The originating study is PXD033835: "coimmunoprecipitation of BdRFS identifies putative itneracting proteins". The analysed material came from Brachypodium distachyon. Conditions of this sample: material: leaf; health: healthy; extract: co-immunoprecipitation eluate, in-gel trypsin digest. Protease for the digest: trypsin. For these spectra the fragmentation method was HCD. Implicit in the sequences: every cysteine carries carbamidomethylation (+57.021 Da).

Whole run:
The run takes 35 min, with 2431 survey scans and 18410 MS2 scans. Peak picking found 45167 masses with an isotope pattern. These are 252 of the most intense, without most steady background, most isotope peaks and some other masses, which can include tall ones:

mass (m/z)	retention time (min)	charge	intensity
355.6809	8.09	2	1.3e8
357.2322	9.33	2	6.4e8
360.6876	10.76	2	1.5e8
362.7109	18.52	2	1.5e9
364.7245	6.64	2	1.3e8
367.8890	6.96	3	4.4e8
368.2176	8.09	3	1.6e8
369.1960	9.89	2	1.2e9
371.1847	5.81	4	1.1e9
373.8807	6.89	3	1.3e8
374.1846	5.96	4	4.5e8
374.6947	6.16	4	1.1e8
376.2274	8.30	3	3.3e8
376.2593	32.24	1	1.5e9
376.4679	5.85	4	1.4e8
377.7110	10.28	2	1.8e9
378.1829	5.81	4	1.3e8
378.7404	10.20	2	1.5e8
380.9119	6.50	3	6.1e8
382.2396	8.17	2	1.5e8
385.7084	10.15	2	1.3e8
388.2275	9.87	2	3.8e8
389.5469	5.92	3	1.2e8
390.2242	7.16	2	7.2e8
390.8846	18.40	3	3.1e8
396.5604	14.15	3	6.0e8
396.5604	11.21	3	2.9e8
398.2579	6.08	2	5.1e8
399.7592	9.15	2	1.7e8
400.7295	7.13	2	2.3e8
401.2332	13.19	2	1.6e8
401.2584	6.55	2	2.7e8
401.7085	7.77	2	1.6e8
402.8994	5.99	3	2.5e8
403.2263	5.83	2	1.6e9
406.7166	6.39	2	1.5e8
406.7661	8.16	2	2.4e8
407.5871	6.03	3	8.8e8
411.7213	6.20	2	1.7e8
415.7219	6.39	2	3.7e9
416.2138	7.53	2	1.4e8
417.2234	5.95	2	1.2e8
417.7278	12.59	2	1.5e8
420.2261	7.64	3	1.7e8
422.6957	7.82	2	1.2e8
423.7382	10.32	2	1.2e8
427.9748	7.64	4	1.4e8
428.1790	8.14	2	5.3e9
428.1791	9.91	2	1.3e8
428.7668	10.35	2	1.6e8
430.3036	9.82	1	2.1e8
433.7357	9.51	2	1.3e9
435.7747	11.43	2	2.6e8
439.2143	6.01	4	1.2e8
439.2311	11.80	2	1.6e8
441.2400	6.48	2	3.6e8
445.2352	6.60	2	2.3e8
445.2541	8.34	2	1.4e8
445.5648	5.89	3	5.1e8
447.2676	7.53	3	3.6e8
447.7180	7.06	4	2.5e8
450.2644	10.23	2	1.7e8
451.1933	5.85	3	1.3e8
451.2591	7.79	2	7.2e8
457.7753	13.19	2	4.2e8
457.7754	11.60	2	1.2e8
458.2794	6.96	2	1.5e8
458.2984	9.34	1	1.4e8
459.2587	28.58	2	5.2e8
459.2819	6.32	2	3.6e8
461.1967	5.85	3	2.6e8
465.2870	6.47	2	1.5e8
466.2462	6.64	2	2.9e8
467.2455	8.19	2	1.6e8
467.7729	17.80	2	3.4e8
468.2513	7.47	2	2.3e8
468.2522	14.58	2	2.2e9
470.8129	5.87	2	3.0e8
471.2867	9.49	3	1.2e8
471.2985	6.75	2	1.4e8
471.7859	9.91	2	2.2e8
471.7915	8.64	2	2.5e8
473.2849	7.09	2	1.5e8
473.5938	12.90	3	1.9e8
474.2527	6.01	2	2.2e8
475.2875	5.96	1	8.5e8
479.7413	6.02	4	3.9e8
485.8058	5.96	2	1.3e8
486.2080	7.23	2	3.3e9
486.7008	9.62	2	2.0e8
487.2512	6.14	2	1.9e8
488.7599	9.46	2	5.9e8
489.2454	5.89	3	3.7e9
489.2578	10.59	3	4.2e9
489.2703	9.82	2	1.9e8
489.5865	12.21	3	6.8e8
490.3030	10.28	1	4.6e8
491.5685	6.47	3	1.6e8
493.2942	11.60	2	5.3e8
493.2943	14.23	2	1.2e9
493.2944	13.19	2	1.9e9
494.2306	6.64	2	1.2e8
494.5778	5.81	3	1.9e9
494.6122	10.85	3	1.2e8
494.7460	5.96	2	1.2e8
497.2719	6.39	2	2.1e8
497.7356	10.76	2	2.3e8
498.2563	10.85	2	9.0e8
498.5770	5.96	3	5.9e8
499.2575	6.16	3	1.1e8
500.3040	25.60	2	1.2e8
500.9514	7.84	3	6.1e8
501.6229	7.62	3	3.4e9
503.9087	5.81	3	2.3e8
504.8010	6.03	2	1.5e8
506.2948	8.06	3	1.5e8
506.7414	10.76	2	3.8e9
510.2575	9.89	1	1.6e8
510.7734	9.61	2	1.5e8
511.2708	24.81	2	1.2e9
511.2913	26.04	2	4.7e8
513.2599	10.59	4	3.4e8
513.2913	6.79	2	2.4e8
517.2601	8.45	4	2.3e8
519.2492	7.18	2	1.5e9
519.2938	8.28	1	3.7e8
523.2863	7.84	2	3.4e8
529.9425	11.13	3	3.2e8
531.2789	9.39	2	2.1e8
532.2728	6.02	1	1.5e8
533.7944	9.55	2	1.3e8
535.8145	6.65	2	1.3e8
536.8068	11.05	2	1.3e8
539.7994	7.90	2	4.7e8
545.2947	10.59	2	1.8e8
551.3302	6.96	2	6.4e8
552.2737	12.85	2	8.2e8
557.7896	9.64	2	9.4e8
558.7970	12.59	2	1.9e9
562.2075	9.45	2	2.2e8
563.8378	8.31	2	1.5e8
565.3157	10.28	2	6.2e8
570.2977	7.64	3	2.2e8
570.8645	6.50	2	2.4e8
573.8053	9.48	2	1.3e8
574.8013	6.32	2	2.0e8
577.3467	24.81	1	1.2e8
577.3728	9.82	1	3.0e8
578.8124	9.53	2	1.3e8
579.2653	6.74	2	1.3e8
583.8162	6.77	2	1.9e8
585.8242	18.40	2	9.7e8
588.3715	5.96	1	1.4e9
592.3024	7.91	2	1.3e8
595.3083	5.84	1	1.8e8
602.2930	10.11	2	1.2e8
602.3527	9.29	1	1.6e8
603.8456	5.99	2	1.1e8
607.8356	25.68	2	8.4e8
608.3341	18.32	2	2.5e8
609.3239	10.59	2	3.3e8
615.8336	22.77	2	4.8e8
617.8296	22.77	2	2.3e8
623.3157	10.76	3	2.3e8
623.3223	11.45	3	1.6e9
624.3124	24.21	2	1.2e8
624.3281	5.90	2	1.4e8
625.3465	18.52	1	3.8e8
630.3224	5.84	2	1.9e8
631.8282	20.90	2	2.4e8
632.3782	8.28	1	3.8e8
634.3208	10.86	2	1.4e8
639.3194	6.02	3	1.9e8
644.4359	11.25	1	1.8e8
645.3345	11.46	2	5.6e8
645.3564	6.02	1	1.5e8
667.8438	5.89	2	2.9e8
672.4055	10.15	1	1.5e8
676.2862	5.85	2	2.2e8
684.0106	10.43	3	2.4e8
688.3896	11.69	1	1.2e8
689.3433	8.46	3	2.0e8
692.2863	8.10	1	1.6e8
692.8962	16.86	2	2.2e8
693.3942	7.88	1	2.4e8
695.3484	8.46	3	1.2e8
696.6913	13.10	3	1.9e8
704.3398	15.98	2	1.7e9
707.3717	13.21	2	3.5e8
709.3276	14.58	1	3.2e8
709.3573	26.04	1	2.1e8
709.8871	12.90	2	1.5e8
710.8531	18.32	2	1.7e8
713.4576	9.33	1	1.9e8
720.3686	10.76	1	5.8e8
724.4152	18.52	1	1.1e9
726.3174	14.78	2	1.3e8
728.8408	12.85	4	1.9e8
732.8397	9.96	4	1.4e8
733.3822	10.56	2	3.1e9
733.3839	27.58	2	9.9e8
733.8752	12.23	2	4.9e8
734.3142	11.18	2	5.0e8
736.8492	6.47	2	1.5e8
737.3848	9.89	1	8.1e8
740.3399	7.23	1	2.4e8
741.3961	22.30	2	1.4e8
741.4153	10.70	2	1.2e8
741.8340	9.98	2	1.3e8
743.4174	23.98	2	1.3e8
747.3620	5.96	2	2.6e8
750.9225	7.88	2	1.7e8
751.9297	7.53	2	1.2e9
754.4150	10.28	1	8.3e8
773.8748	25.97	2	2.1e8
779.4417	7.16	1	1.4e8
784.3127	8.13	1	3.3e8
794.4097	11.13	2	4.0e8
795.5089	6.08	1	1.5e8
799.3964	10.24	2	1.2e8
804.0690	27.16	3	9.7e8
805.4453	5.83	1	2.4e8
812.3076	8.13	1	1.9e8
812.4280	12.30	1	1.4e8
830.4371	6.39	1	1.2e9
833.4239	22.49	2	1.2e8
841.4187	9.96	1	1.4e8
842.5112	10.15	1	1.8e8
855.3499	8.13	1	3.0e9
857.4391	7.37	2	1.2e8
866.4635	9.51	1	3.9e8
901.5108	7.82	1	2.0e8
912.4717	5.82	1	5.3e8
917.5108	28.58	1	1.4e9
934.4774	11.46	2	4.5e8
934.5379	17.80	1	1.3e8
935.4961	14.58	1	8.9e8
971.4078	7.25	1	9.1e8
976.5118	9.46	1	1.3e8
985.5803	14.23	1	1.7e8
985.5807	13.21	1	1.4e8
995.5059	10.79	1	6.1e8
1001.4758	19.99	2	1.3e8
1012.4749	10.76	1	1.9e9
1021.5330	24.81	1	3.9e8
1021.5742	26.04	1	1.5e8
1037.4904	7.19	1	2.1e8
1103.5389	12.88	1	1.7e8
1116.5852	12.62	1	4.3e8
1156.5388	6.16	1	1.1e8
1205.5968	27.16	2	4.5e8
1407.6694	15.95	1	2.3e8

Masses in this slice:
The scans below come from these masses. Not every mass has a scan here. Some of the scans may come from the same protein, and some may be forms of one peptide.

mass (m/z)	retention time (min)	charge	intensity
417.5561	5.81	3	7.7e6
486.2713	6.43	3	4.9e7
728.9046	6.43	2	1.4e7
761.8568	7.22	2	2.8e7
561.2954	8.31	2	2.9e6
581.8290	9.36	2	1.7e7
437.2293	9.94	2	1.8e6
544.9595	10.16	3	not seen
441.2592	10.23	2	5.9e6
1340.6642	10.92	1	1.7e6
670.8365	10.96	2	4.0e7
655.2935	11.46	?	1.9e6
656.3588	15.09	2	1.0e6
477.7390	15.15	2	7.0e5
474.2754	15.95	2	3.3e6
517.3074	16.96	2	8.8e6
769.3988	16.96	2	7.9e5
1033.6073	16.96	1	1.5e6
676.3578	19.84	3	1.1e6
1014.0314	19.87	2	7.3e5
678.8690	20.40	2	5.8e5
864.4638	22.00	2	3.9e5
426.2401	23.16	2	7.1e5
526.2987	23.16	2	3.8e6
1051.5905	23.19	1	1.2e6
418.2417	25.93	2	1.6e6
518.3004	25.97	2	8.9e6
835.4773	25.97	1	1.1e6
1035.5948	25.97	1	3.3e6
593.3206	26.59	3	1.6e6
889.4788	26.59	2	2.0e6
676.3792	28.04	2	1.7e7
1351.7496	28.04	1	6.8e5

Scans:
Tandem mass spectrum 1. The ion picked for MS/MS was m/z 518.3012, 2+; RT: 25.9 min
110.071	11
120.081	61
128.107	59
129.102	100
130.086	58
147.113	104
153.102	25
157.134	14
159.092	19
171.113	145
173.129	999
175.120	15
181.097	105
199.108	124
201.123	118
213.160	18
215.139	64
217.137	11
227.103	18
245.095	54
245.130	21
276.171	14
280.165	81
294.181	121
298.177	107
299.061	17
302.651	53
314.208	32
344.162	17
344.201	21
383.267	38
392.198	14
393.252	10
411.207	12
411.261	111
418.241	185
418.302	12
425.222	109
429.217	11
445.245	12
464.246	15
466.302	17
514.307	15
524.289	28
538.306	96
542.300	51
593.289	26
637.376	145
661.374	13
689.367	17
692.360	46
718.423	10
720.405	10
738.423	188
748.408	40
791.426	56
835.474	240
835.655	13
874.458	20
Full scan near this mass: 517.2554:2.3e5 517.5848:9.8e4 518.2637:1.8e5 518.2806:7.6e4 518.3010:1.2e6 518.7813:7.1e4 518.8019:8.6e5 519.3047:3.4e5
ID: SIPTVLMFK
Confidence in the match: firm, 99%
Protein: Thioredoxin domain-containing protein (LOC100844323, I1ITT3)
Peak identities: 120.081 is immonium F, 129.102 is y(1)-18, 130.086 is y(1)-17, 147.113 is y(1), 171.113 is internal-PT-28, 173.129 is a(2), 181.097 is internal-PT-18, 199.108 is internal-PT, 201.123 is b(2), 213.160 is internal-VL, 217.137 is internal-LM-28, 245.130 is internal-LM, 276.171 is y(2)-18, 280.165 is b(3)-18, 294.181 is y(2), 298.177 is b(3), 314.208 is internal-TVL, 344.201 is internal-VLM, 392.198 is internal-LMF, 411.261 is internal-IPTV, 418.241 is y(7)^2+, 425.222 is y(3), 445.245 is internal-TVLM, 538.306 is y(4), 542.300 is internal-PTVLM, 637.376 is y(5), 689.367 is internal-PTVLMF, 720.405 is y(6)-18, 738.423 is y(6), 835.474 is y(7)

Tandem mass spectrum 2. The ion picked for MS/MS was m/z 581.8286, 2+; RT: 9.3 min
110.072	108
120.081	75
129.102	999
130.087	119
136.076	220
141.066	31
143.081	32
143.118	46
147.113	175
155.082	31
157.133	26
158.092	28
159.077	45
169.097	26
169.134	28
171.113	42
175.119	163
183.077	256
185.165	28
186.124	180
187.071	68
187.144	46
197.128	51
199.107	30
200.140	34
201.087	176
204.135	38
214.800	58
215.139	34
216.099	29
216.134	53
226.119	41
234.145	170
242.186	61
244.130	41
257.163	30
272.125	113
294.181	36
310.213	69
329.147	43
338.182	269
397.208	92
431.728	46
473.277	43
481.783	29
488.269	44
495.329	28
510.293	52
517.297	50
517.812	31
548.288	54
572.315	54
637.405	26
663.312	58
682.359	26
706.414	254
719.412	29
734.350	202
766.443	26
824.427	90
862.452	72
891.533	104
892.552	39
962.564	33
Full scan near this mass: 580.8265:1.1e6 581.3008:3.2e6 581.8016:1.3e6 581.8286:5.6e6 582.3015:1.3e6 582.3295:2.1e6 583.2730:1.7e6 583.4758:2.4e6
ID: [+42.0106]-SAAGKPVLYSK
Confidence in the match: firm, 99%
Protein: GST N-terminal domain-containing protein (BRADI_4g40178v3, A0A0Q3HU77)
Peak identities: 129.102 is y(1)-18, 130.087 is y(1)-17, 136.076 is immonium Y, 147.113 is y(1), 183.077 is b(2)-18, 201.087 is b(2), 216.134 is y(2)-18, 234.145 is y(2), 244.130 is a(3), 257.163 is internal-AGK, 272.125 is b(3), 310.213 is internal-PVL, 329.147 is b(4), 397.208 is y(3), 473.277 is y(9)-17^2+, 481.783 is y(9)^2+, 510.293 is y(4), 706.414 is y(6), 766.443 is b(8), 891.533 is y(8), 962.564 is y(9)

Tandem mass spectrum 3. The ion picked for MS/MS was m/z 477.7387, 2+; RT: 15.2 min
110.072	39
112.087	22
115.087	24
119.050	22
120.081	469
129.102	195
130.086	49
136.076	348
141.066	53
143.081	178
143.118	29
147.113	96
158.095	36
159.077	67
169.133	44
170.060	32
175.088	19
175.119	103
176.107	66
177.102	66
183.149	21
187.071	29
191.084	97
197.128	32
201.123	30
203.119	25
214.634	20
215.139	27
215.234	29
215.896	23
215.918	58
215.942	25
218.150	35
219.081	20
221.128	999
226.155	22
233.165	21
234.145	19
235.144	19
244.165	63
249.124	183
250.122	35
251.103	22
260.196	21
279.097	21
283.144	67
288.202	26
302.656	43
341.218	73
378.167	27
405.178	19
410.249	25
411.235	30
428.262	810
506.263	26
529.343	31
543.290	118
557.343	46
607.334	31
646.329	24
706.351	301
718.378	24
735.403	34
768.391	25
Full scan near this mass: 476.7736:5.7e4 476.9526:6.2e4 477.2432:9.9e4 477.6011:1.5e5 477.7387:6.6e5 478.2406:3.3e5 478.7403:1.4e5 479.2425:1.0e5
ID: TFYDPVGR
Confidence in the match: good, 90%
Protein: fructan beta-(2,1)-fructosidase (LOC100845254, I1J037)
Peak identities: 112.087 is immonium R-17, 120.081 is immonium F, 136.076 is immonium Y, 158.095 is y(1)-17, 169.133 is internal-PV-28, 175.119 is y(1), 197.128 is internal-PV, 214.634 is y(4)^2+, 221.128 is a(2), 249.124 is b(2), 251.103 is internal-YD-28, 279.097 is internal-YD, 410.249 is y(4)-18, 411.235 is y(4)-17, 428.262 is y(4), 543.290 is y(5), 706.351 is y(6)

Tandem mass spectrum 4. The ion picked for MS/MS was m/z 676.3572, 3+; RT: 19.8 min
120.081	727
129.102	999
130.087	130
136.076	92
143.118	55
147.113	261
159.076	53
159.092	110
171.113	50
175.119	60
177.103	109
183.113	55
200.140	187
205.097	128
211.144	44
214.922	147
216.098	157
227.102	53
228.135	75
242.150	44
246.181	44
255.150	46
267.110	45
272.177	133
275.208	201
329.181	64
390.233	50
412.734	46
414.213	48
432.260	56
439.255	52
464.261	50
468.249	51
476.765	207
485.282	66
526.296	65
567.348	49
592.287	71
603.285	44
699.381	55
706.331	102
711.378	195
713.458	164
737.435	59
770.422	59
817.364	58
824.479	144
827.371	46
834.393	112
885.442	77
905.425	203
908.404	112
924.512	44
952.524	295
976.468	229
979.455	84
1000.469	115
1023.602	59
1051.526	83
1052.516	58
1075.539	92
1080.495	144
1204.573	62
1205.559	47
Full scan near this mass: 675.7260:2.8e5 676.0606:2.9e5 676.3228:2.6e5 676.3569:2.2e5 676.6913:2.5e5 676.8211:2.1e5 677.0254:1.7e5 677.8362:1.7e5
ID: SQLRPEIQVAAQNCWVK
Confidence in the match: firm, 99%
Protein: Triosephosphate isomerase, cytosolic (LOC100842850, I1HC04)
Peak identities: 129.102 is y(1)-18, 130.087 is y(1)-17, 147.113 is y(1), 159.092 is immonium W, 216.098 is b(2), 242.150 is internal-VAA, 246.181 is y(2), 329.181 is b(3), 412.734 is b(7)^2+, 432.260 is y(3), 468.249 is internal-PEIQ, 476.765 is b(8)^2+, 485.282 is b(4), 526.296 is b(9)^2+, 592.287 is y(4), 706.331 is y(5), 711.378 is b(6), 817.364 is y(6)-17, 834.393 is y(6), 905.425 is y(7), 952.524 is b(8), 976.468 is y(8), 1075.539 is y(9)
Probable second peptide in the scan: FGFDDAFNYKK, charge 2, m/z 676.32; its peaks: 205.097 is b(2), 275.208 is y(2), 699.381 is y(5), 770.422 is y(6), 885.442 is y(7), 1000.469 is y(8)

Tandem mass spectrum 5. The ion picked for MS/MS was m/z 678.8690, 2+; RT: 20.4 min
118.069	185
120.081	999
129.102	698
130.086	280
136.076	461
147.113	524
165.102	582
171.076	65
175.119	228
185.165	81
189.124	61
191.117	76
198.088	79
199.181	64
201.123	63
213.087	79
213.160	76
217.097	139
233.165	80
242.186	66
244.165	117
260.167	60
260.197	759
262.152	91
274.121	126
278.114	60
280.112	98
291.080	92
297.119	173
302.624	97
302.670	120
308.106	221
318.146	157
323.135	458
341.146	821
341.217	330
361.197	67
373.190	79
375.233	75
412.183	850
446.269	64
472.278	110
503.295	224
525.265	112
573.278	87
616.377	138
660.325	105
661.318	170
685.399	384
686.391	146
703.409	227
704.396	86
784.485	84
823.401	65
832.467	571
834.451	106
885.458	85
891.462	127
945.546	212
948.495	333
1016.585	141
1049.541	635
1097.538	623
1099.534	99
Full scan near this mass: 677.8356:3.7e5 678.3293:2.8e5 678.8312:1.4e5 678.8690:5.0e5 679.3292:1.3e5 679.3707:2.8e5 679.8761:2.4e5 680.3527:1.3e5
ID: [-17.0265]-QTQALFGRPDIK
Confidence in the match: firm, 99%
Protein: Uncharacterized protein (LOC104585415, I1J195)
Peak identities: 120.081 is immonium F, 129.102 is y(1)-18, 130.086 is y(1)-17, 147.113 is y(1), 213.087 is b(2), 242.186 is y(2)-18, 260.197 is y(2), 323.135 is b(3)-18, 341.146 is b(3), 361.197 is internal-FGR, 412.183 is b(4), 472.278 is y(4), 525.265 is b(5), 685.399 is y(6), 832.467 is y(7), 885.458 is b(8), 945.546 is y(8), 1016.585 is y(9), 1097.538 is b(10)
Probable second peptide in the scan: FCTGGMSLGAISR, charge 2, m/z 678.83; its peaks: 175.119 is y(1), 262.152 is y(2), 308.106 is b(2), 375.233 is y(3), 446.269 is y(4), 503.295 is y(5), 616.377 is y(6), 703.409 is y(7), 834.451 is y(8), 948.495 is y(10), 1049.541 is y(11)

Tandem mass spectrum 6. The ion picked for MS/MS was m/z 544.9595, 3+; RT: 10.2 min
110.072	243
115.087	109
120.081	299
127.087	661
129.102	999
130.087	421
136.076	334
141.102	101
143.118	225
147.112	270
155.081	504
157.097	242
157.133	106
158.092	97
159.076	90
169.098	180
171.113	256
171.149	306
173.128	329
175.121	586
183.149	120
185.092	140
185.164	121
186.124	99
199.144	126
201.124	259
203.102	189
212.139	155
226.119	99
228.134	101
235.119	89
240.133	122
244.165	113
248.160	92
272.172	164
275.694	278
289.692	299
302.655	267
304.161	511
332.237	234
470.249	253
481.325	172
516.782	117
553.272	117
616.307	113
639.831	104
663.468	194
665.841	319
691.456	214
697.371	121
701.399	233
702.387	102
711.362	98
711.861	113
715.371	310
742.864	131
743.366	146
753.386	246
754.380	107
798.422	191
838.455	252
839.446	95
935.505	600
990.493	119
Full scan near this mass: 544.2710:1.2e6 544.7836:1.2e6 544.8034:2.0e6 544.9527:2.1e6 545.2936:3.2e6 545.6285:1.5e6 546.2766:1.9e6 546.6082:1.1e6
ID: no confident match

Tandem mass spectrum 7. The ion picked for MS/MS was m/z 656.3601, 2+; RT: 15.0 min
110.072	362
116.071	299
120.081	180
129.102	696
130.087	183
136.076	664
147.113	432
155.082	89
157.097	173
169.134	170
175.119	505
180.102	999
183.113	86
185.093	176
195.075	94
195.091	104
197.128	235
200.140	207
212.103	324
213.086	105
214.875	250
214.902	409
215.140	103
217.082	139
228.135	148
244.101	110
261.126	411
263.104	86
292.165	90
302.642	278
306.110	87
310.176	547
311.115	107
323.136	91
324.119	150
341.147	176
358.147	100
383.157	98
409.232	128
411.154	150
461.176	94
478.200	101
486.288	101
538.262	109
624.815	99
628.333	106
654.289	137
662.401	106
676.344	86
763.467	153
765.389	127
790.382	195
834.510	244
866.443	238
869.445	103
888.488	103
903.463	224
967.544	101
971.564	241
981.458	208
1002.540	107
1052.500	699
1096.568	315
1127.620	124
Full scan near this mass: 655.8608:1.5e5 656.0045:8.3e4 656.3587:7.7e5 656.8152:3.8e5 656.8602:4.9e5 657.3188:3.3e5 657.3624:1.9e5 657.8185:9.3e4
ID: NPEHAGLALVYK
Confidence in the match: firm, 99%
Protein: fructan beta-(2,1)-fructosidase (LOC100845254, I1J037)
Peak identities: 110.072 is immonium H, 129.102 is y(1)-18, 130.087 is y(1)-17, 136.076 is immonium Y, 147.113 is y(1), 195.075 is b(2)-17, 212.103 is b(2), 292.165 is y(2)-18, 310.176 is y(2), 323.136 is b(3)-18, 324.119 is b(3)-17, 341.147 is b(3), 461.176 is b(4)-17, 478.200 is b(4), 486.288 is y(9)^2+, 763.467 is y(7), 790.382 is b(8), 834.510 is y(8), 903.463 is b(9), 971.564 is y(9), 1002.540 is b(10)
Probable second peptide in the scan: LM[+15.9949]ADTNLEAYR, charge 2, m/z 656.82; its peaks: 175.119 is y(1), 261.126 is b(2), 538.262 is y(4), 765.389 is y(6), 981.458 is y(8), 1052.500 is y(9)

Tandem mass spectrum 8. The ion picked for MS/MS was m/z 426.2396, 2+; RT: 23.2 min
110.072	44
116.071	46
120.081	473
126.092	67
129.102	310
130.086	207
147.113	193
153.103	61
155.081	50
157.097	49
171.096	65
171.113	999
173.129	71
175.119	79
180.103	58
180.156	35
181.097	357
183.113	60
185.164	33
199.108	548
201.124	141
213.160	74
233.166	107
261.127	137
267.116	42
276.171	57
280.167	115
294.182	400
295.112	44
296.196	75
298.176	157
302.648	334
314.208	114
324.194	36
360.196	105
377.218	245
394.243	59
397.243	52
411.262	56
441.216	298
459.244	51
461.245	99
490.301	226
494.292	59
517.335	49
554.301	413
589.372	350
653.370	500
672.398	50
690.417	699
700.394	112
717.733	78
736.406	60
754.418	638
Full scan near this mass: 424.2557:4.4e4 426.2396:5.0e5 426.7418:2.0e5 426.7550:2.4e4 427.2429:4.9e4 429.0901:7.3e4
Compared with scan 1, this peptide measures about 184.12 Da lighter. Shared peaks include scan 1's y(1) and y(2). Shifted by that mass: that scan's y(6) to 554.301 (y(4) here).
ID: PTVLM[+15.9949]FK
Confidence in the match: firm, 99%
Protein: Thioredoxin domain-containing protein (LOC100844323, I1ITT3)
Peak identities: 120.081 is immonium F, 129.102 is y(1)-18, 130.086 is y(1)-17, 147.113 is y(1), 171.113 is a(2), 173.129 is internal-TV-28, 181.097 is b(2)-18, 183.113 is internal-TV-18, 185.164 is internal-VL-28, 199.108 is b(2), 201.124 is internal-TV, 213.160 is internal-VL, 261.127 is internal-LM[+15.9949], 267.116 is internal-M[+15.9949]F-28, 276.171 is y(2)-18, 280.167 is b(3)-18, 294.182 is y(2), 295.112 is internal-M[+15.9949]F, 296.196 is internal-TVL-18, 298.176 is b(3), 314.208 is internal-TVL, 360.196 is internal-VLM[+15.9949], 377.218 is y(3)-64, 394.243 is precursor-64^2+, 411.262 is b(4), 441.216 is y(3), 461.245 is internal-TVLM[+15.9949], 490.301 is y(4)-64, 554.301 is y(4), 589.372 is y(5)-64, 653.370 is y(5), 690.417 is y(6)-64, 736.406 is y(6)-18, 754.418 is y(6)

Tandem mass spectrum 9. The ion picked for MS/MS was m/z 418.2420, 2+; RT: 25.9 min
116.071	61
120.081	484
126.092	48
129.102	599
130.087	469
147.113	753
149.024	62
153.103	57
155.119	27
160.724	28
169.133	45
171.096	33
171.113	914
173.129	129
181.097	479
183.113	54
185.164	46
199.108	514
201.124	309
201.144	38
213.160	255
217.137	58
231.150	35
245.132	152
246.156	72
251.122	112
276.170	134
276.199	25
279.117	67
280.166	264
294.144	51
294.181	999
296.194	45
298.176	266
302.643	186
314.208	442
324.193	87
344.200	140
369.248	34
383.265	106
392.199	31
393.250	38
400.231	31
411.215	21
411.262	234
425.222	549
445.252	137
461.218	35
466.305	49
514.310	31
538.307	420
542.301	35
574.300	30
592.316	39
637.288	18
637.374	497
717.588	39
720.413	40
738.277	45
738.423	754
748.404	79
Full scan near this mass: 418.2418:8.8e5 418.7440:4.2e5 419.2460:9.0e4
Compared with scan 8, the neutral mass is about 16.00 Da lighter. Shared peaks include scan 8's b(2), b(3), b(4), y(1) and y(2). Shifted by that mass: scan 8's y(3) to 425.222, y(4) to 538.307, y(5) to 637.374, y(6) to 738.423.
ID: PTVLMFK
Confidence in the match: firm, 99%
Protein: Thioredoxin domain-containing protein (LOC100844323, I1ITT3)
Peak identities: 120.081 is immonium F, 129.102 is y(1)-18, 130.087 is y(1)-17, 147.113 is y(1), 171.113 is a(2), 173.129 is internal-TV-28, 181.097 is b(2)-18, 183.113 is internal-TV-18, 185.164 is internal-VL-28, 199.108 is b(2), 201.124 is internal-TV, 213.160 is internal-VL, 217.137 is internal-LM-28, 245.132 is internal-LM, 251.122 is internal-MF-28, 276.170 is y(2)-18, 279.117 is internal-MF, 280.166 is b(3)-18, 294.181 is y(2), 296.194 is internal-TVL-18, 298.176 is b(3), 314.208 is internal-TVL, 344.200 is internal-VLM, 383.265 is a(4), 392.199 is internal-LMF, 393.250 is b(4)-18, 411.262 is b(4), 425.222 is y(3), 538.307 is y(4), 542.301 is b(5), 637.374 is y(5), 720.413 is y(6)-18, 738.423 is y(6)

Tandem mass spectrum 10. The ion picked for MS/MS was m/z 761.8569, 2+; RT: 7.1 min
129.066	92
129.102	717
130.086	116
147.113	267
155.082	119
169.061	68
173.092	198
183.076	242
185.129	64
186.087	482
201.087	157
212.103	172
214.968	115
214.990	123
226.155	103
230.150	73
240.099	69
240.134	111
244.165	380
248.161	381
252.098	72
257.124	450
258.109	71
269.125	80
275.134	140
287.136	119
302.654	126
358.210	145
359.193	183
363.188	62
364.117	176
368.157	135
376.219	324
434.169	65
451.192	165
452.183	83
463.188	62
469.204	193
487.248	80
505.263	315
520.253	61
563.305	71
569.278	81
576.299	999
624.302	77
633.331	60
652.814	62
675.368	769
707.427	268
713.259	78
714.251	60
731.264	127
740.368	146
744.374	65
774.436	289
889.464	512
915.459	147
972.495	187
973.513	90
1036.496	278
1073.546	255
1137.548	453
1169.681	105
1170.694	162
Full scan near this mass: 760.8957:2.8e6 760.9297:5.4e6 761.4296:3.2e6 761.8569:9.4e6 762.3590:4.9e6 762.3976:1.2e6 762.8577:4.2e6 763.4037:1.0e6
ID: EAGQTM[+15.9949]DVVAEQTK
Confidence in the match: firm, 99%
Protein: Triosephosphate isomerase, cytosolic (LOC100842850, I1HC04)
Peak identities: 129.066 is internal-AG, 129.102 is y(1)-18, 130.086 is y(1)-17, 147.113 is y(1), 173.092 is a(2), 183.076 is b(2)-18, 186.087 is internal-GQ, 201.087 is b(2), 230.150 is y(2)-18, 240.099 is b(3)-18, 248.161 is y(2), 257.124 is internal-AGQ, 258.109 is b(3), 269.125 is internal-GQT-18, 287.136 is internal-GQT, 358.210 is y(3)-18, 359.193 is y(3)-17, 364.117 is internal-TM[+15.9949]D, 368.157 is b(4)-18, 376.219 is y(3), 434.169 is internal-GQTM[+15.9949], 463.188 is internal-TM[+15.9949]DV, 469.204 is b(5)-18, 487.248 is y(4)-18, 505.263 is y(4), 569.278 is y(10)^2+, 576.299 is y(5), 624.302 is y(11)-18^2+, 652.814 is y(12)-18^2+, 675.368 is y(6), 731.264 is b(7)-18, 774.436 is y(7), 889.464 is y(8), 972.495 is y(9)-64, 1036.496 is y(9), 1073.546 is y(10)-64, 1137.548 is y(10)

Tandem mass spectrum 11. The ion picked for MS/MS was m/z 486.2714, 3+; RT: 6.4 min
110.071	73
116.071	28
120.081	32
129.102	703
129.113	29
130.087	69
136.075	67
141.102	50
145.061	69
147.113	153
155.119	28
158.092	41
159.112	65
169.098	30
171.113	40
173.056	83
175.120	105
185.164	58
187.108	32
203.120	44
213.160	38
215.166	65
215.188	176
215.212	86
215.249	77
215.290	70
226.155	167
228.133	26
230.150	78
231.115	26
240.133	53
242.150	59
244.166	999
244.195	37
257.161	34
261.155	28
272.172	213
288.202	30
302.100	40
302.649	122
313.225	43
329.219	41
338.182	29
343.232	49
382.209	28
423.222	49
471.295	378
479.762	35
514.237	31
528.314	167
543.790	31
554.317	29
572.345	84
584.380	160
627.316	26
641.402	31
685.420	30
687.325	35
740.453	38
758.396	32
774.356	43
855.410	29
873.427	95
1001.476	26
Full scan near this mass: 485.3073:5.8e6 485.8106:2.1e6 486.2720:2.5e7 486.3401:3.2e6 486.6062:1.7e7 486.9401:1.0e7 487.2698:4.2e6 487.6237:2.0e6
ID: DGEKKESVIGAVPK
Confidence in the match: firm, 99%
Protein: Thioredoxin domain-containing protein (LOC100844323, I1ITT3)
Peak identities: 129.102 is y(1)-18, 130.087 is y(1)-17, 145.061 is a(2), 147.113 is y(1), 173.056 is b(2), 226.155 is y(2)-18, 228.133 is internal-GAV, 242.150 is internal-IGA, 244.166 is y(2), 302.100 is b(3), 343.232 is y(3), 471.295 is y(5), 584.380 is y(6), 687.325 is b(6), 774.356 is b(7), 855.410 is b(8)-18, 873.427 is b(8)

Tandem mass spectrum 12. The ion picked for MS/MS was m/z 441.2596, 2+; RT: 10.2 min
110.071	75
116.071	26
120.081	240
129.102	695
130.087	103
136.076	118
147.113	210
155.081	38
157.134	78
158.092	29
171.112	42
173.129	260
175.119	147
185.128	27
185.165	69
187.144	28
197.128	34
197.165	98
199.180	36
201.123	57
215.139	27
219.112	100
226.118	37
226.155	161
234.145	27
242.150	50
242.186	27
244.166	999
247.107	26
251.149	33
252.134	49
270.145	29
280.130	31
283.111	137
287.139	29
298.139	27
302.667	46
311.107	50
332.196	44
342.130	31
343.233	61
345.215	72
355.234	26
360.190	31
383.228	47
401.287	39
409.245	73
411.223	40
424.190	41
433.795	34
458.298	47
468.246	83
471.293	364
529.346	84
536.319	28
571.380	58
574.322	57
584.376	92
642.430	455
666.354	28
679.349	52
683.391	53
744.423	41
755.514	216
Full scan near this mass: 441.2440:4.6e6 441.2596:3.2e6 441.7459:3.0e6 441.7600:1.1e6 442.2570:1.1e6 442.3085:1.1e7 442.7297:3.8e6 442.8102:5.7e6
Relative to scan 11, the neutral mass is about 575.29 Da lighter. The peaks in common include scan 11's y(1), y(2), y(3), y(5) and y(6). Moved by the same mass: that scan's b(8) to 298.139 (b(3) here).
ID: ES[-18.0106]VIGAVPK
Confidence in the match: tentative, 60%
Other possibilities: E[-18.0106]SVIGAVPK (speculative, 30%)
The doubt is over which residue is modified.
Protein: Thioredoxin domain-containing protein (LOC100844323, I1ITT3)
Peak identities (top candidate): 129.102 is y(1)-18, 130.087 is y(1)-17, 147.113 is y(1), 226.155 is y(2)-18, 242.150 is internal-IGA, 244.166 is y(2), 270.145 is a(3), 280.130 is b(3)-18, 298.139 is b(3), 343.233 is y(3), 383.228 is a(4), 411.223 is b(4), 468.246 is b(5), 471.293 is y(5), 584.376 is y(6)

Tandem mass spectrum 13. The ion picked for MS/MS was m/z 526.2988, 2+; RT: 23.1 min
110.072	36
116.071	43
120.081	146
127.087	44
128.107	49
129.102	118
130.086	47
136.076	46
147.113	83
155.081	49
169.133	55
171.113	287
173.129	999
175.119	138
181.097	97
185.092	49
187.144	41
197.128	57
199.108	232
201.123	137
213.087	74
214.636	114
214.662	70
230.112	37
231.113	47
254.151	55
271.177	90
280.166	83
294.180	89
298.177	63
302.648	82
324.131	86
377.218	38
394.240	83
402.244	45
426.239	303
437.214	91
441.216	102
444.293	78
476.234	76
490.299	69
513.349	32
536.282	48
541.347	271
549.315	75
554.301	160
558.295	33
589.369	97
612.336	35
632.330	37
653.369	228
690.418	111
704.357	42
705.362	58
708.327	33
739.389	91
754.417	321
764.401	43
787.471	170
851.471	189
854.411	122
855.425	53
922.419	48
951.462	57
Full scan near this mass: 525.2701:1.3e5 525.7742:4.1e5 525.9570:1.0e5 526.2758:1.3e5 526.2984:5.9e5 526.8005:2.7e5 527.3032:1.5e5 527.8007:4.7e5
Against scan 1, this peptide measures about 16.00 Da heavier. The peaks in common include that scan's b(2), b(3), y(1) and y(2). Moved by the same mass: that scan's y(3) to 441.216, y(4) to 554.301, y(5) to 653.369, y(6) to 754.417, y(7) to 851.471.
ID: SIPTVLM[+15.9949]FK
Confidence in the match: firm, 99%
Protein: Thioredoxin domain-containing protein (LOC100844323, I1ITT3)
Peak identities: 120.081 is immonium F, 129.102 is y(1)-18, 130.086 is y(1)-17, 147.113 is y(1), 171.113 is internal-PT-28, 173.129 is a(2), 181.097 is internal-PT-18, 199.108 is internal-PT, 201.123 is b(2), 280.166 is b(3)-18, 294.180 is y(2), 298.177 is b(3), 377.218 is y(3)-64, 394.240 is y(7)-64^2+, 426.239 is y(7)^2+, 441.216 is y(3), 490.299 is y(4)-64, 554.301 is y(4), 558.295 is internal-PTVLM[+15.9949], 589.369 is y(5)-64, 653.369 is y(5), 690.418 is y(6)-64, 705.362 is internal-PTVLM[+15.9949]F, 754.417 is y(6), 787.471 is y(7)-64, 851.471 is y(7)

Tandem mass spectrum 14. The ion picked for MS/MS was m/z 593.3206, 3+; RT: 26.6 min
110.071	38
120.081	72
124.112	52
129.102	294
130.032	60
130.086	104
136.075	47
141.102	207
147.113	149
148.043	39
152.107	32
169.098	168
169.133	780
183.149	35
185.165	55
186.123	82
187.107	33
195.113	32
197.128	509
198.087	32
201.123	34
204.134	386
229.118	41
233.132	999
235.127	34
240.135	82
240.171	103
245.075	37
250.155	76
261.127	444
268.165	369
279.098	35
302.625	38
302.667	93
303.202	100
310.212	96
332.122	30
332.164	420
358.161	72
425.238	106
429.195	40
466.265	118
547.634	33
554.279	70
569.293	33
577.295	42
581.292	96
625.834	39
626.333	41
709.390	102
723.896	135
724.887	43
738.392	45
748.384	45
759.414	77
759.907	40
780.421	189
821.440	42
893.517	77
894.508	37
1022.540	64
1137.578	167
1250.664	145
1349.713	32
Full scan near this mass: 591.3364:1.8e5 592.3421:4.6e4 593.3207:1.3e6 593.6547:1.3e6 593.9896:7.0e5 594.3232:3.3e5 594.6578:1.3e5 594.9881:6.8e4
ID: M[+15.9949]IAPVIDELAKDYVGK
Confidence in the match: firm, 99%
Protein: Thioredoxin domain-containing protein (LOC100844323, I1ITT3)
Peak identities: 129.102 is y(1)-18, 130.086 is y(1)-17, 136.075 is immonium Y, 141.102 is internal-AP-28, 147.113 is y(1), 152.107 is y(3)^2+, 169.098 is internal-AP, 186.123 is y(2)-18, 187.107 is y(2)-17, 197.128 is b(2)-64, 201.123 is internal-ID-28, 204.134 is y(2), 229.118 is internal-ID, 233.132 is a(2), 245.075 is internal-DE, 261.127 is b(2), 268.165 is b(3)-64, 279.098 is internal-DY, 303.202 is y(3), 310.212 is internal-PVI, 332.164 is b(3), 358.161 is internal-IDE, 425.238 is internal-PVID, 429.195 is internal-DELA, 466.265 is y(4), 554.279 is internal-PVIDE, 569.293 is y(10)^2+, 581.292 is y(5), 625.834 is y(11)^2+, 626.333 is y(11)^2+ M+1, 709.390 is y(6), 723.896 is y(13)^2+, 738.392 is b(7)-18, 759.414 is y(14)^2+, 780.421 is y(7), 821.440 is b(8)-64, 893.517 is y(8), 1137.578 is y(10), 1250.664 is y(11)

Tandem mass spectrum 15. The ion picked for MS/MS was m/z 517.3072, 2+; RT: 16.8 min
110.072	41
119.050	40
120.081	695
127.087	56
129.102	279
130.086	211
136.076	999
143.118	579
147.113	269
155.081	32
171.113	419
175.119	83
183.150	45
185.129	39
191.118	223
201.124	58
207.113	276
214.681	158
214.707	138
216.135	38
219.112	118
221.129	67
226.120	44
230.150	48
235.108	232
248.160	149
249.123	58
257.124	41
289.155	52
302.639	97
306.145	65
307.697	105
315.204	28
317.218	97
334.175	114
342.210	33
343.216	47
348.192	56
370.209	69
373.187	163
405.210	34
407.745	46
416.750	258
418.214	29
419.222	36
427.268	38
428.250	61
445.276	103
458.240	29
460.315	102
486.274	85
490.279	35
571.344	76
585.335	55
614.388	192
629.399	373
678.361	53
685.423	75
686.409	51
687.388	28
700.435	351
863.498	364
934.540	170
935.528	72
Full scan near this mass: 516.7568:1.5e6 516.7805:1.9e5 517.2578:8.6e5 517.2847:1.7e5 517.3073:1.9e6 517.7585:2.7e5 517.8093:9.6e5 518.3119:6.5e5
ID: VAYALAQGLK
Confidence in the match: firm, 99%
Protein: Triosephosphate isomerase, cytosolic (LOC100842850, I1HC04)
Peak identities: 129.102 is y(1)-18, 130.086 is y(1)-17, 136.076 is immonium Y, 143.118 is a(2), 147.113 is y(1), 171.113 is b(2), 185.129 is internal-AL, 207.113 is internal-AY-28, 235.108 is internal-AY, 257.124 is internal-AQG, 306.145 is internal-AYA, 315.204 is y(6)^2+, 317.218 is y(3), 334.175 is b(3), 342.210 is y(7)-17^2+, 348.192 is internal-YAL, 370.209 is internal-LAQG, 405.210 is b(4), 427.268 is y(4)-18, 428.250 is y(4)-17, 445.276 is y(4), 629.399 is y(6), 700.435 is y(7), 863.498 is y(8), 934.540 is y(9)

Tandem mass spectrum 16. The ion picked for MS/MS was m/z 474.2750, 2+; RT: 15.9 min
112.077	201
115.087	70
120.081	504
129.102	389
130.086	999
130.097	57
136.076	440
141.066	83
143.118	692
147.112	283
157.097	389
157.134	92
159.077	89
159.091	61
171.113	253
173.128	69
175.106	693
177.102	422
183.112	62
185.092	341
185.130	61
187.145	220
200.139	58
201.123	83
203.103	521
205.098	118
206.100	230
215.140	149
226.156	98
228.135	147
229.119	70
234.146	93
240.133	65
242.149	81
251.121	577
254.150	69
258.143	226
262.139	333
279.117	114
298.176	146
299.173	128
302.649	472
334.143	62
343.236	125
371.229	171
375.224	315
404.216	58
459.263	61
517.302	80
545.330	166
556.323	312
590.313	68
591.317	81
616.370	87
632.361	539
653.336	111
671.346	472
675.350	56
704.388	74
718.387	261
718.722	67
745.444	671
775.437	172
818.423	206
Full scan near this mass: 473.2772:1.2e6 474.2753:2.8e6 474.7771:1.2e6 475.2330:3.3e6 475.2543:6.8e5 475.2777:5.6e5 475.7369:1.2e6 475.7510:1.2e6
ID: TTLSGIIDK
Confidence in the match: good, 95%
Protein: Thioredoxin domain-containing protein (LOC100844323, I1ITT3)
Peak identities: 129.102 is y(1)-18, 130.086 is y(1)-17, 147.112 is y(1), 175.106 is a(2), 185.092 is b(2)-18, 203.103 is b(2), 240.133 is internal-LSG-18, 258.143 is internal-LSG, 262.139 is y(2), 298.176 is b(3)-18, 371.229 is internal-LSGI, 375.224 is y(3), 545.330 is y(5), 632.361 is y(6), 745.444 is y(7)

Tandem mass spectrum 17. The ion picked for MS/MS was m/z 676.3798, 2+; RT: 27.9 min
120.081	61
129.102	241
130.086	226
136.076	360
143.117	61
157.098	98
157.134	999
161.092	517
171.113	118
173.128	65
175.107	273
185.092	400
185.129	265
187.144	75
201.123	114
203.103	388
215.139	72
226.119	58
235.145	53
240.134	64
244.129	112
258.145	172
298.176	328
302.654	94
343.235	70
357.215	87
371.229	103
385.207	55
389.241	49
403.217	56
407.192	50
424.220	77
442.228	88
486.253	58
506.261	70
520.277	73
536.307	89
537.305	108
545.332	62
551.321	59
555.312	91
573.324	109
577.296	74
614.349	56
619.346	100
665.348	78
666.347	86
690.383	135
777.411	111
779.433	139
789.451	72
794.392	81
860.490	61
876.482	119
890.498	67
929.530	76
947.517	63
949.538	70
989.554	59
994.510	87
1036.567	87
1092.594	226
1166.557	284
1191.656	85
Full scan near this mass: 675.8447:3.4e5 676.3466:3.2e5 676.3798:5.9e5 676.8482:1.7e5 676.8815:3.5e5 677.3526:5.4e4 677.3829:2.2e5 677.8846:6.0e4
Compared with scan 16, this peptide measures about 404.21 Da heavier. Recurring here: scan 16's b(2). Shifted by that mass: that scan's y(1) to 551.321 (y(5) here), y(2) to 666.347 (y(6) here), y(3) to 779.433 (y(7) here), y(5) to 949.538 (y(9) here), y(6) to 1036.567 (y(10) here).
ID: TTLSGIIDKYVAA
Confidence in the match: firm, 99%
Protein: Thioredoxin domain-containing protein (LOC100844323, I1ITT3)
Peak identities: 136.076 is immonium Y, 161.092 is y(2), 175.107 is a(2), 185.092 is b(2)-18, 203.103 is b(2), 240.134 is internal-LSG-18, 258.145 is internal-LSG, 298.176 is b(3)-18, 357.215 is internal-IDK, 371.229 is internal-LSGI, 385.207 is b(4)-18, 403.217 is b(4), 407.192 is internal-DKY, 442.228 is b(5)-18, 506.261 is internal-DKYV, 520.277 is internal-IDKY, 545.332 is a(6), 551.321 is y(5), 555.312 is b(6)-18, 573.324 is b(6), 666.347 is y(6), 779.433 is y(7), 929.530 is b(9), 949.538 is y(9), 1036.567 is y(10), 1092.594 is b(10), 1191.656 is b(11)

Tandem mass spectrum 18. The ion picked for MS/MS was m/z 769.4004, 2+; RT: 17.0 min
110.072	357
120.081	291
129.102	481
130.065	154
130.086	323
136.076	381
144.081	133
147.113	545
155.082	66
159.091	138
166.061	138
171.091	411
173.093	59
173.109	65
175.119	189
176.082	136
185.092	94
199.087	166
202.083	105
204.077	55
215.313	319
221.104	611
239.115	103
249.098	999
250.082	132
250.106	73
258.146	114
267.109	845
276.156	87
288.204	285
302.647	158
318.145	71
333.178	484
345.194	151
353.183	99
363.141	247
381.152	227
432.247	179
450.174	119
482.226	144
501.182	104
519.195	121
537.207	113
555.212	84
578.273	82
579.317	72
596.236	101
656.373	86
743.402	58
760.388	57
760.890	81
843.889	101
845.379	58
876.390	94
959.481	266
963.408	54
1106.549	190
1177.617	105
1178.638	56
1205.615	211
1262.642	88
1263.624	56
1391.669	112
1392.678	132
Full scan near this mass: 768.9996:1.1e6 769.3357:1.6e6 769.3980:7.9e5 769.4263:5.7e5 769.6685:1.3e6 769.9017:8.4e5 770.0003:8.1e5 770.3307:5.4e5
ID: RSLLGESSEFVGEK
Confidence in the match: firm, 99%
Protein: Triosephosphate isomerase, cytosolic (LOC100842850, I1HC04)
Peak identities: 120.081 is immonium F, 129.102 is y(1)-18, 130.086 is y(1)-17, 147.113 is y(1), 258.146 is y(2)-18, 276.156 is y(2), 333.178 is y(3), 432.247 is y(4), 579.317 is y(5), 656.373 is b(6), 743.402 is b(7), 760.388 is precursor-18^2+, 760.890 is precursor-17^2+, 959.481 is b(9), 1106.549 is b(10), 1177.617 is a(11), 1205.615 is b(11), 1262.642 is b(12), 1391.669 is b(13), 1392.678 is b(13) M+1

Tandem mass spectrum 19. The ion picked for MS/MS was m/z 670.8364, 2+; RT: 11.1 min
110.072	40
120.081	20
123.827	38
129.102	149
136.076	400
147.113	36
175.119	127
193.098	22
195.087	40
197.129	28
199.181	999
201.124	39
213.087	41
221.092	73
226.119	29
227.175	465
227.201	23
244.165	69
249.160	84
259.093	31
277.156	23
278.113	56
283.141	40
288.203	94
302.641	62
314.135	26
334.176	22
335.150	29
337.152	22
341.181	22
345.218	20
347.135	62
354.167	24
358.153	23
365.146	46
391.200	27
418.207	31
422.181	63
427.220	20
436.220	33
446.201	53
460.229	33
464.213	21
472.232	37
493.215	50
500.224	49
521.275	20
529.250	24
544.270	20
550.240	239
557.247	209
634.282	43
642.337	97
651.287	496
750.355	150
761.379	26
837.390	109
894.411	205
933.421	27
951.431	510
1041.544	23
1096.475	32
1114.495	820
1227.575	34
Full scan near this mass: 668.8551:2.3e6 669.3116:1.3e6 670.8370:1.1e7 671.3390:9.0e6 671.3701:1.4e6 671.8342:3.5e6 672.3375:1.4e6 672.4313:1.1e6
ID: IIYGGSVTGASCR
Confidence in the match: firm, 99%
Protein: Triosephosphate isomerase, cytosolic (LOC100842850, I1HC04)
Peak identities: 136.076 is immonium Y, 175.119 is y(1), 193.098 is internal-YG-28, 199.181 is a(2), 201.124 is internal-VT, 221.092 is internal-YG, 227.175 is b(2), 249.160 is internal-IY-28, 277.156 is internal-IY, 278.113 is internal-YGG, 334.176 is internal-IYG, 335.150 is y(2), 365.146 is internal-YGGS, 391.200 is internal-IYGG, 422.181 is y(3), 493.215 is y(4), 550.240 is y(5), 651.287 is y(6), 750.355 is y(7), 837.390 is y(8), 894.411 is y(9), 933.421 is y(10)-18, 951.431 is y(10), 1096.475 is y(11)-18, 1114.495 is y(11), 1227.575 is y(12)

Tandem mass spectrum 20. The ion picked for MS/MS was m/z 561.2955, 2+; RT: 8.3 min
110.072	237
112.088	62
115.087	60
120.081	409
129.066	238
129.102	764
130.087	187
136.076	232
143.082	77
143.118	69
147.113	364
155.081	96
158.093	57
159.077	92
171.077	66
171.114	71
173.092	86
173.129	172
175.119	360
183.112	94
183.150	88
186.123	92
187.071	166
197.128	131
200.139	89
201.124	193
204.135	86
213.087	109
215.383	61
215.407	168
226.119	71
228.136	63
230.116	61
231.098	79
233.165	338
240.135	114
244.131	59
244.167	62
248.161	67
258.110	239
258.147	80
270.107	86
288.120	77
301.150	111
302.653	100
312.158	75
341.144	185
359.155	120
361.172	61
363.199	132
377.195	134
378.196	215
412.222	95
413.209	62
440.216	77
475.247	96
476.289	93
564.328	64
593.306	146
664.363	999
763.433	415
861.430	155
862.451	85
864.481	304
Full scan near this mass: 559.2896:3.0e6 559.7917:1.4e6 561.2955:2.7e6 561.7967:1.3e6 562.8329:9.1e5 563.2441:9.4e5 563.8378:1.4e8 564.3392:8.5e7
ID: AGETVTSLSTR
Confidence in the match: firm, 99%
Protein: cysteine--tRNA ligase (LOC100834139, I1H9V3)
Peak identities: 112.088 is immonium R-17, 129.066 is b(2), 158.093 is y(1)-17, 175.119 is y(1), 230.116 is a(3), 258.110 is b(3), 270.107 is internal-GET-18, 288.120 is internal-GET, 341.144 is b(4)-18, 359.155 is b(4), 363.199 is y(3), 440.216 is b(5)-18, 476.289 is y(4), 664.363 is y(6), 763.433 is y(7), 864.481 is y(8)

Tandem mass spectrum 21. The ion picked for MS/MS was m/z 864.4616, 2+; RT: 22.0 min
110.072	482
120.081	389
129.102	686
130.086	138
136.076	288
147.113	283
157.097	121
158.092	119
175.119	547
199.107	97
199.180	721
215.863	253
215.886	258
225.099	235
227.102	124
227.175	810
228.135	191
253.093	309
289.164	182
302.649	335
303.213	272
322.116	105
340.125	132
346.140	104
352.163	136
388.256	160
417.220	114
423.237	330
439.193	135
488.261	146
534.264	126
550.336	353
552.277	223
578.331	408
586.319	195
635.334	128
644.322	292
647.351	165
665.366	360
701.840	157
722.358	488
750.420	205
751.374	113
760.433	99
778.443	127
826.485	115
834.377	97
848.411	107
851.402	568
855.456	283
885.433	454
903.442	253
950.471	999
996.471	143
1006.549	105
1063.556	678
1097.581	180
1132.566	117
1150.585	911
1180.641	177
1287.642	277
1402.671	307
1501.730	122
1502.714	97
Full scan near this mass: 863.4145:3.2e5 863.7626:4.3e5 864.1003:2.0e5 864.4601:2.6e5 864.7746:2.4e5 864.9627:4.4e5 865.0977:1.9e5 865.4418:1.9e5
ID: ILVDHSIVESFAQGGR
Confidence in the match: firm, 99%
Protein: fructan beta-(2,1)-fructosidase (LOC100845254, I1J037)
Peak identities: 110.072 is immonium H, 120.081 is immonium F, 158.092 is y(1)-17, 175.119 is y(1), 199.180 is a(2), 225.099 is internal-HS, 227.175 is b(2), 253.093 is internal-DH, 289.164 is y(3), 322.116 is internal-DHS-18, 340.125 is internal-DHS, 352.163 is internal-VDH, 417.220 is y(4), 439.193 is internal-VDHS, 488.261 is y(5), 550.336 is a(5), 578.331 is b(5), 635.334 is y(6), 644.322 is y(12)^2+, 647.351 is b(6)-18, 665.366 is b(6), 701.840 is y(13)^2+, 722.358 is y(7), 751.374 is y(14)^2+, 760.433 is b(7)-18, 778.443 is b(7), 834.377 is y(8)-17, 851.402 is y(8), 855.456 is precursor-18^2+, 950.471 is y(9), 1006.549 is b(9), 1063.556 is y(10), 1132.566 is y(11)-18, 1150.585 is y(11), 1287.642 is y(12), 1402.671 is y(13), 1501.730 is y(14)

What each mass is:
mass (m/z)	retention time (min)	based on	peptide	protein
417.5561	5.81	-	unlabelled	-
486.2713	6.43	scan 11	DGEKKESVIGAVPK	Thioredoxin domain-containing protein (I1ITT3)
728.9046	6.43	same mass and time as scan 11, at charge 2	DGEKKESVIGAVPK	Thioredoxin domain-containing protein (I1ITT3)
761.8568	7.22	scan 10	EAGQTM[+15.9949]DVVAEQTK	Triosephosphate isomerase, cytosolic (I1HC04)
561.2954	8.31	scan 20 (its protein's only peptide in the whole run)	AGETVTSLSTR	cysteine--tRNA ligase (I1H9V3) (rests on one peptide)
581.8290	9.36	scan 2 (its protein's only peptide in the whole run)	[+42.0106]-SAAGKPVLYSK	GST N-terminal domain-containing protein (A0A0Q3HU77) (rests on one peptide)
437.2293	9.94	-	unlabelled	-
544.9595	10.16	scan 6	unlabelled	-
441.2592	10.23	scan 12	ES[-18.0106]VIGAVPK (site uncertain)	Thioredoxin domain-containing protein (I1ITT3)
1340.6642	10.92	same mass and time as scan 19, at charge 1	IIYGGSVTGASCR	Triosephosphate isomerase, cytosolic (I1HC04)
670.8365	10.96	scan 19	IIYGGSVTGASCR	Triosephosphate isomerase, cytosolic (I1HC04)
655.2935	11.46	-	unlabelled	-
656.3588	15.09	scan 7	NPEHAGLALVYK	fructan beta-(2,1)-fructosidase (I1J037)
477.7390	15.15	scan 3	TFYDPVGR	fructan beta-(2,1)-fructosidase (I1J037)
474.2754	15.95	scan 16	TTLSGIIDK	Thioredoxin domain-containing protein (I1ITT3)
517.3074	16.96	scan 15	VAYALAQGLK	Triosephosphate isomerase, cytosolic (I1HC04)
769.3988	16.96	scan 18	RSLLGESSEFVGEK	Triosephosphate isomerase, cytosolic (I1HC04)
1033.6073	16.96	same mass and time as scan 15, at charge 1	VAYALAQGLK	Triosephosphate isomerase, cytosolic (I1HC04)
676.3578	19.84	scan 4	SQLRPEIQVAAQNCWVK	Triosephosphate isomerase, cytosolic (I1HC04)
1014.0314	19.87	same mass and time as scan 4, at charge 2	SQLRPEIQVAAQNCWVK	Triosephosphate isomerase, cytosolic (I1HC04)
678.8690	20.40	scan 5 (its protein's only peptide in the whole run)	[-17.0265]-QTQALFGRPDIK	Uncharacterized protein (I1J195) (rests on one peptide)
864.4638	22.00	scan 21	ILVDHSIVESFAQGGR	fructan beta-(2,1)-fructosidase (I1J037)
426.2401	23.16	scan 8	PTVLM[+15.9949]FK	Thioredoxin domain-containing protein (I1ITT3)
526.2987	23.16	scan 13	SIPTVLM[+15.9949]FK	Thioredoxin domain-containing protein (I1ITT3)
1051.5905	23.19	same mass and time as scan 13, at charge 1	SIPTVLM[+15.9949]FK	Thioredoxin domain-containing protein (I1ITT3)
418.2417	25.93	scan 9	PTVLMFK	Thioredoxin domain-containing protein (I1ITT3)
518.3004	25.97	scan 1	SIPTVLMFK	Thioredoxin domain-containing protein (I1ITT3)
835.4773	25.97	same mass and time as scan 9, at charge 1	PTVLMFK	Thioredoxin domain-containing protein (I1ITT3)
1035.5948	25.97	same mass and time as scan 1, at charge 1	SIPTVLMFK	Thioredoxin domain-containing protein (I1ITT3)
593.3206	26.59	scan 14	M[+15.9949]IAPVIDELAKDYVGK	Thioredoxin domain-containing protein (I1ITT3)
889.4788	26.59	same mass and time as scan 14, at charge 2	M[+15.9949]IAPVIDELAKDYVGK	Thioredoxin domain-containing protein (I1ITT3)
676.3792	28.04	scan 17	TTLSGIIDKYVAA	Thioredoxin domain-containing protein (I1ITT3)
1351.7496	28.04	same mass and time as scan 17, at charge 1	TTLSGIIDKYVAA	Thioredoxin domain-containing protein (I1ITT3)

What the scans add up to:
- Scans 1, 8, 9, 11, 12, 13, 14, 16 and 17: 7 peptides of Thioredoxin domain-containing protein (LOC100844323, I1ITT3). These scans cover residues 109-124 and 146-181 of its 181 residues.
- Scans 3, 7 and 21: 3 peptides of fructan beta-(2,1)-fructosidase (LOC100845254, I1J037). These scans cover residues 300-311, 417-424 and 612-627 of its 679 residues.
- Scans 4, 10, 15, 18 and 19: 5 peptides of Triosephosphate isomerase, cytosolic (LOC100842850, I1HC04). These scans cover residues 54-70, 100-123, 136-149 and 207-219 of its 253 residues.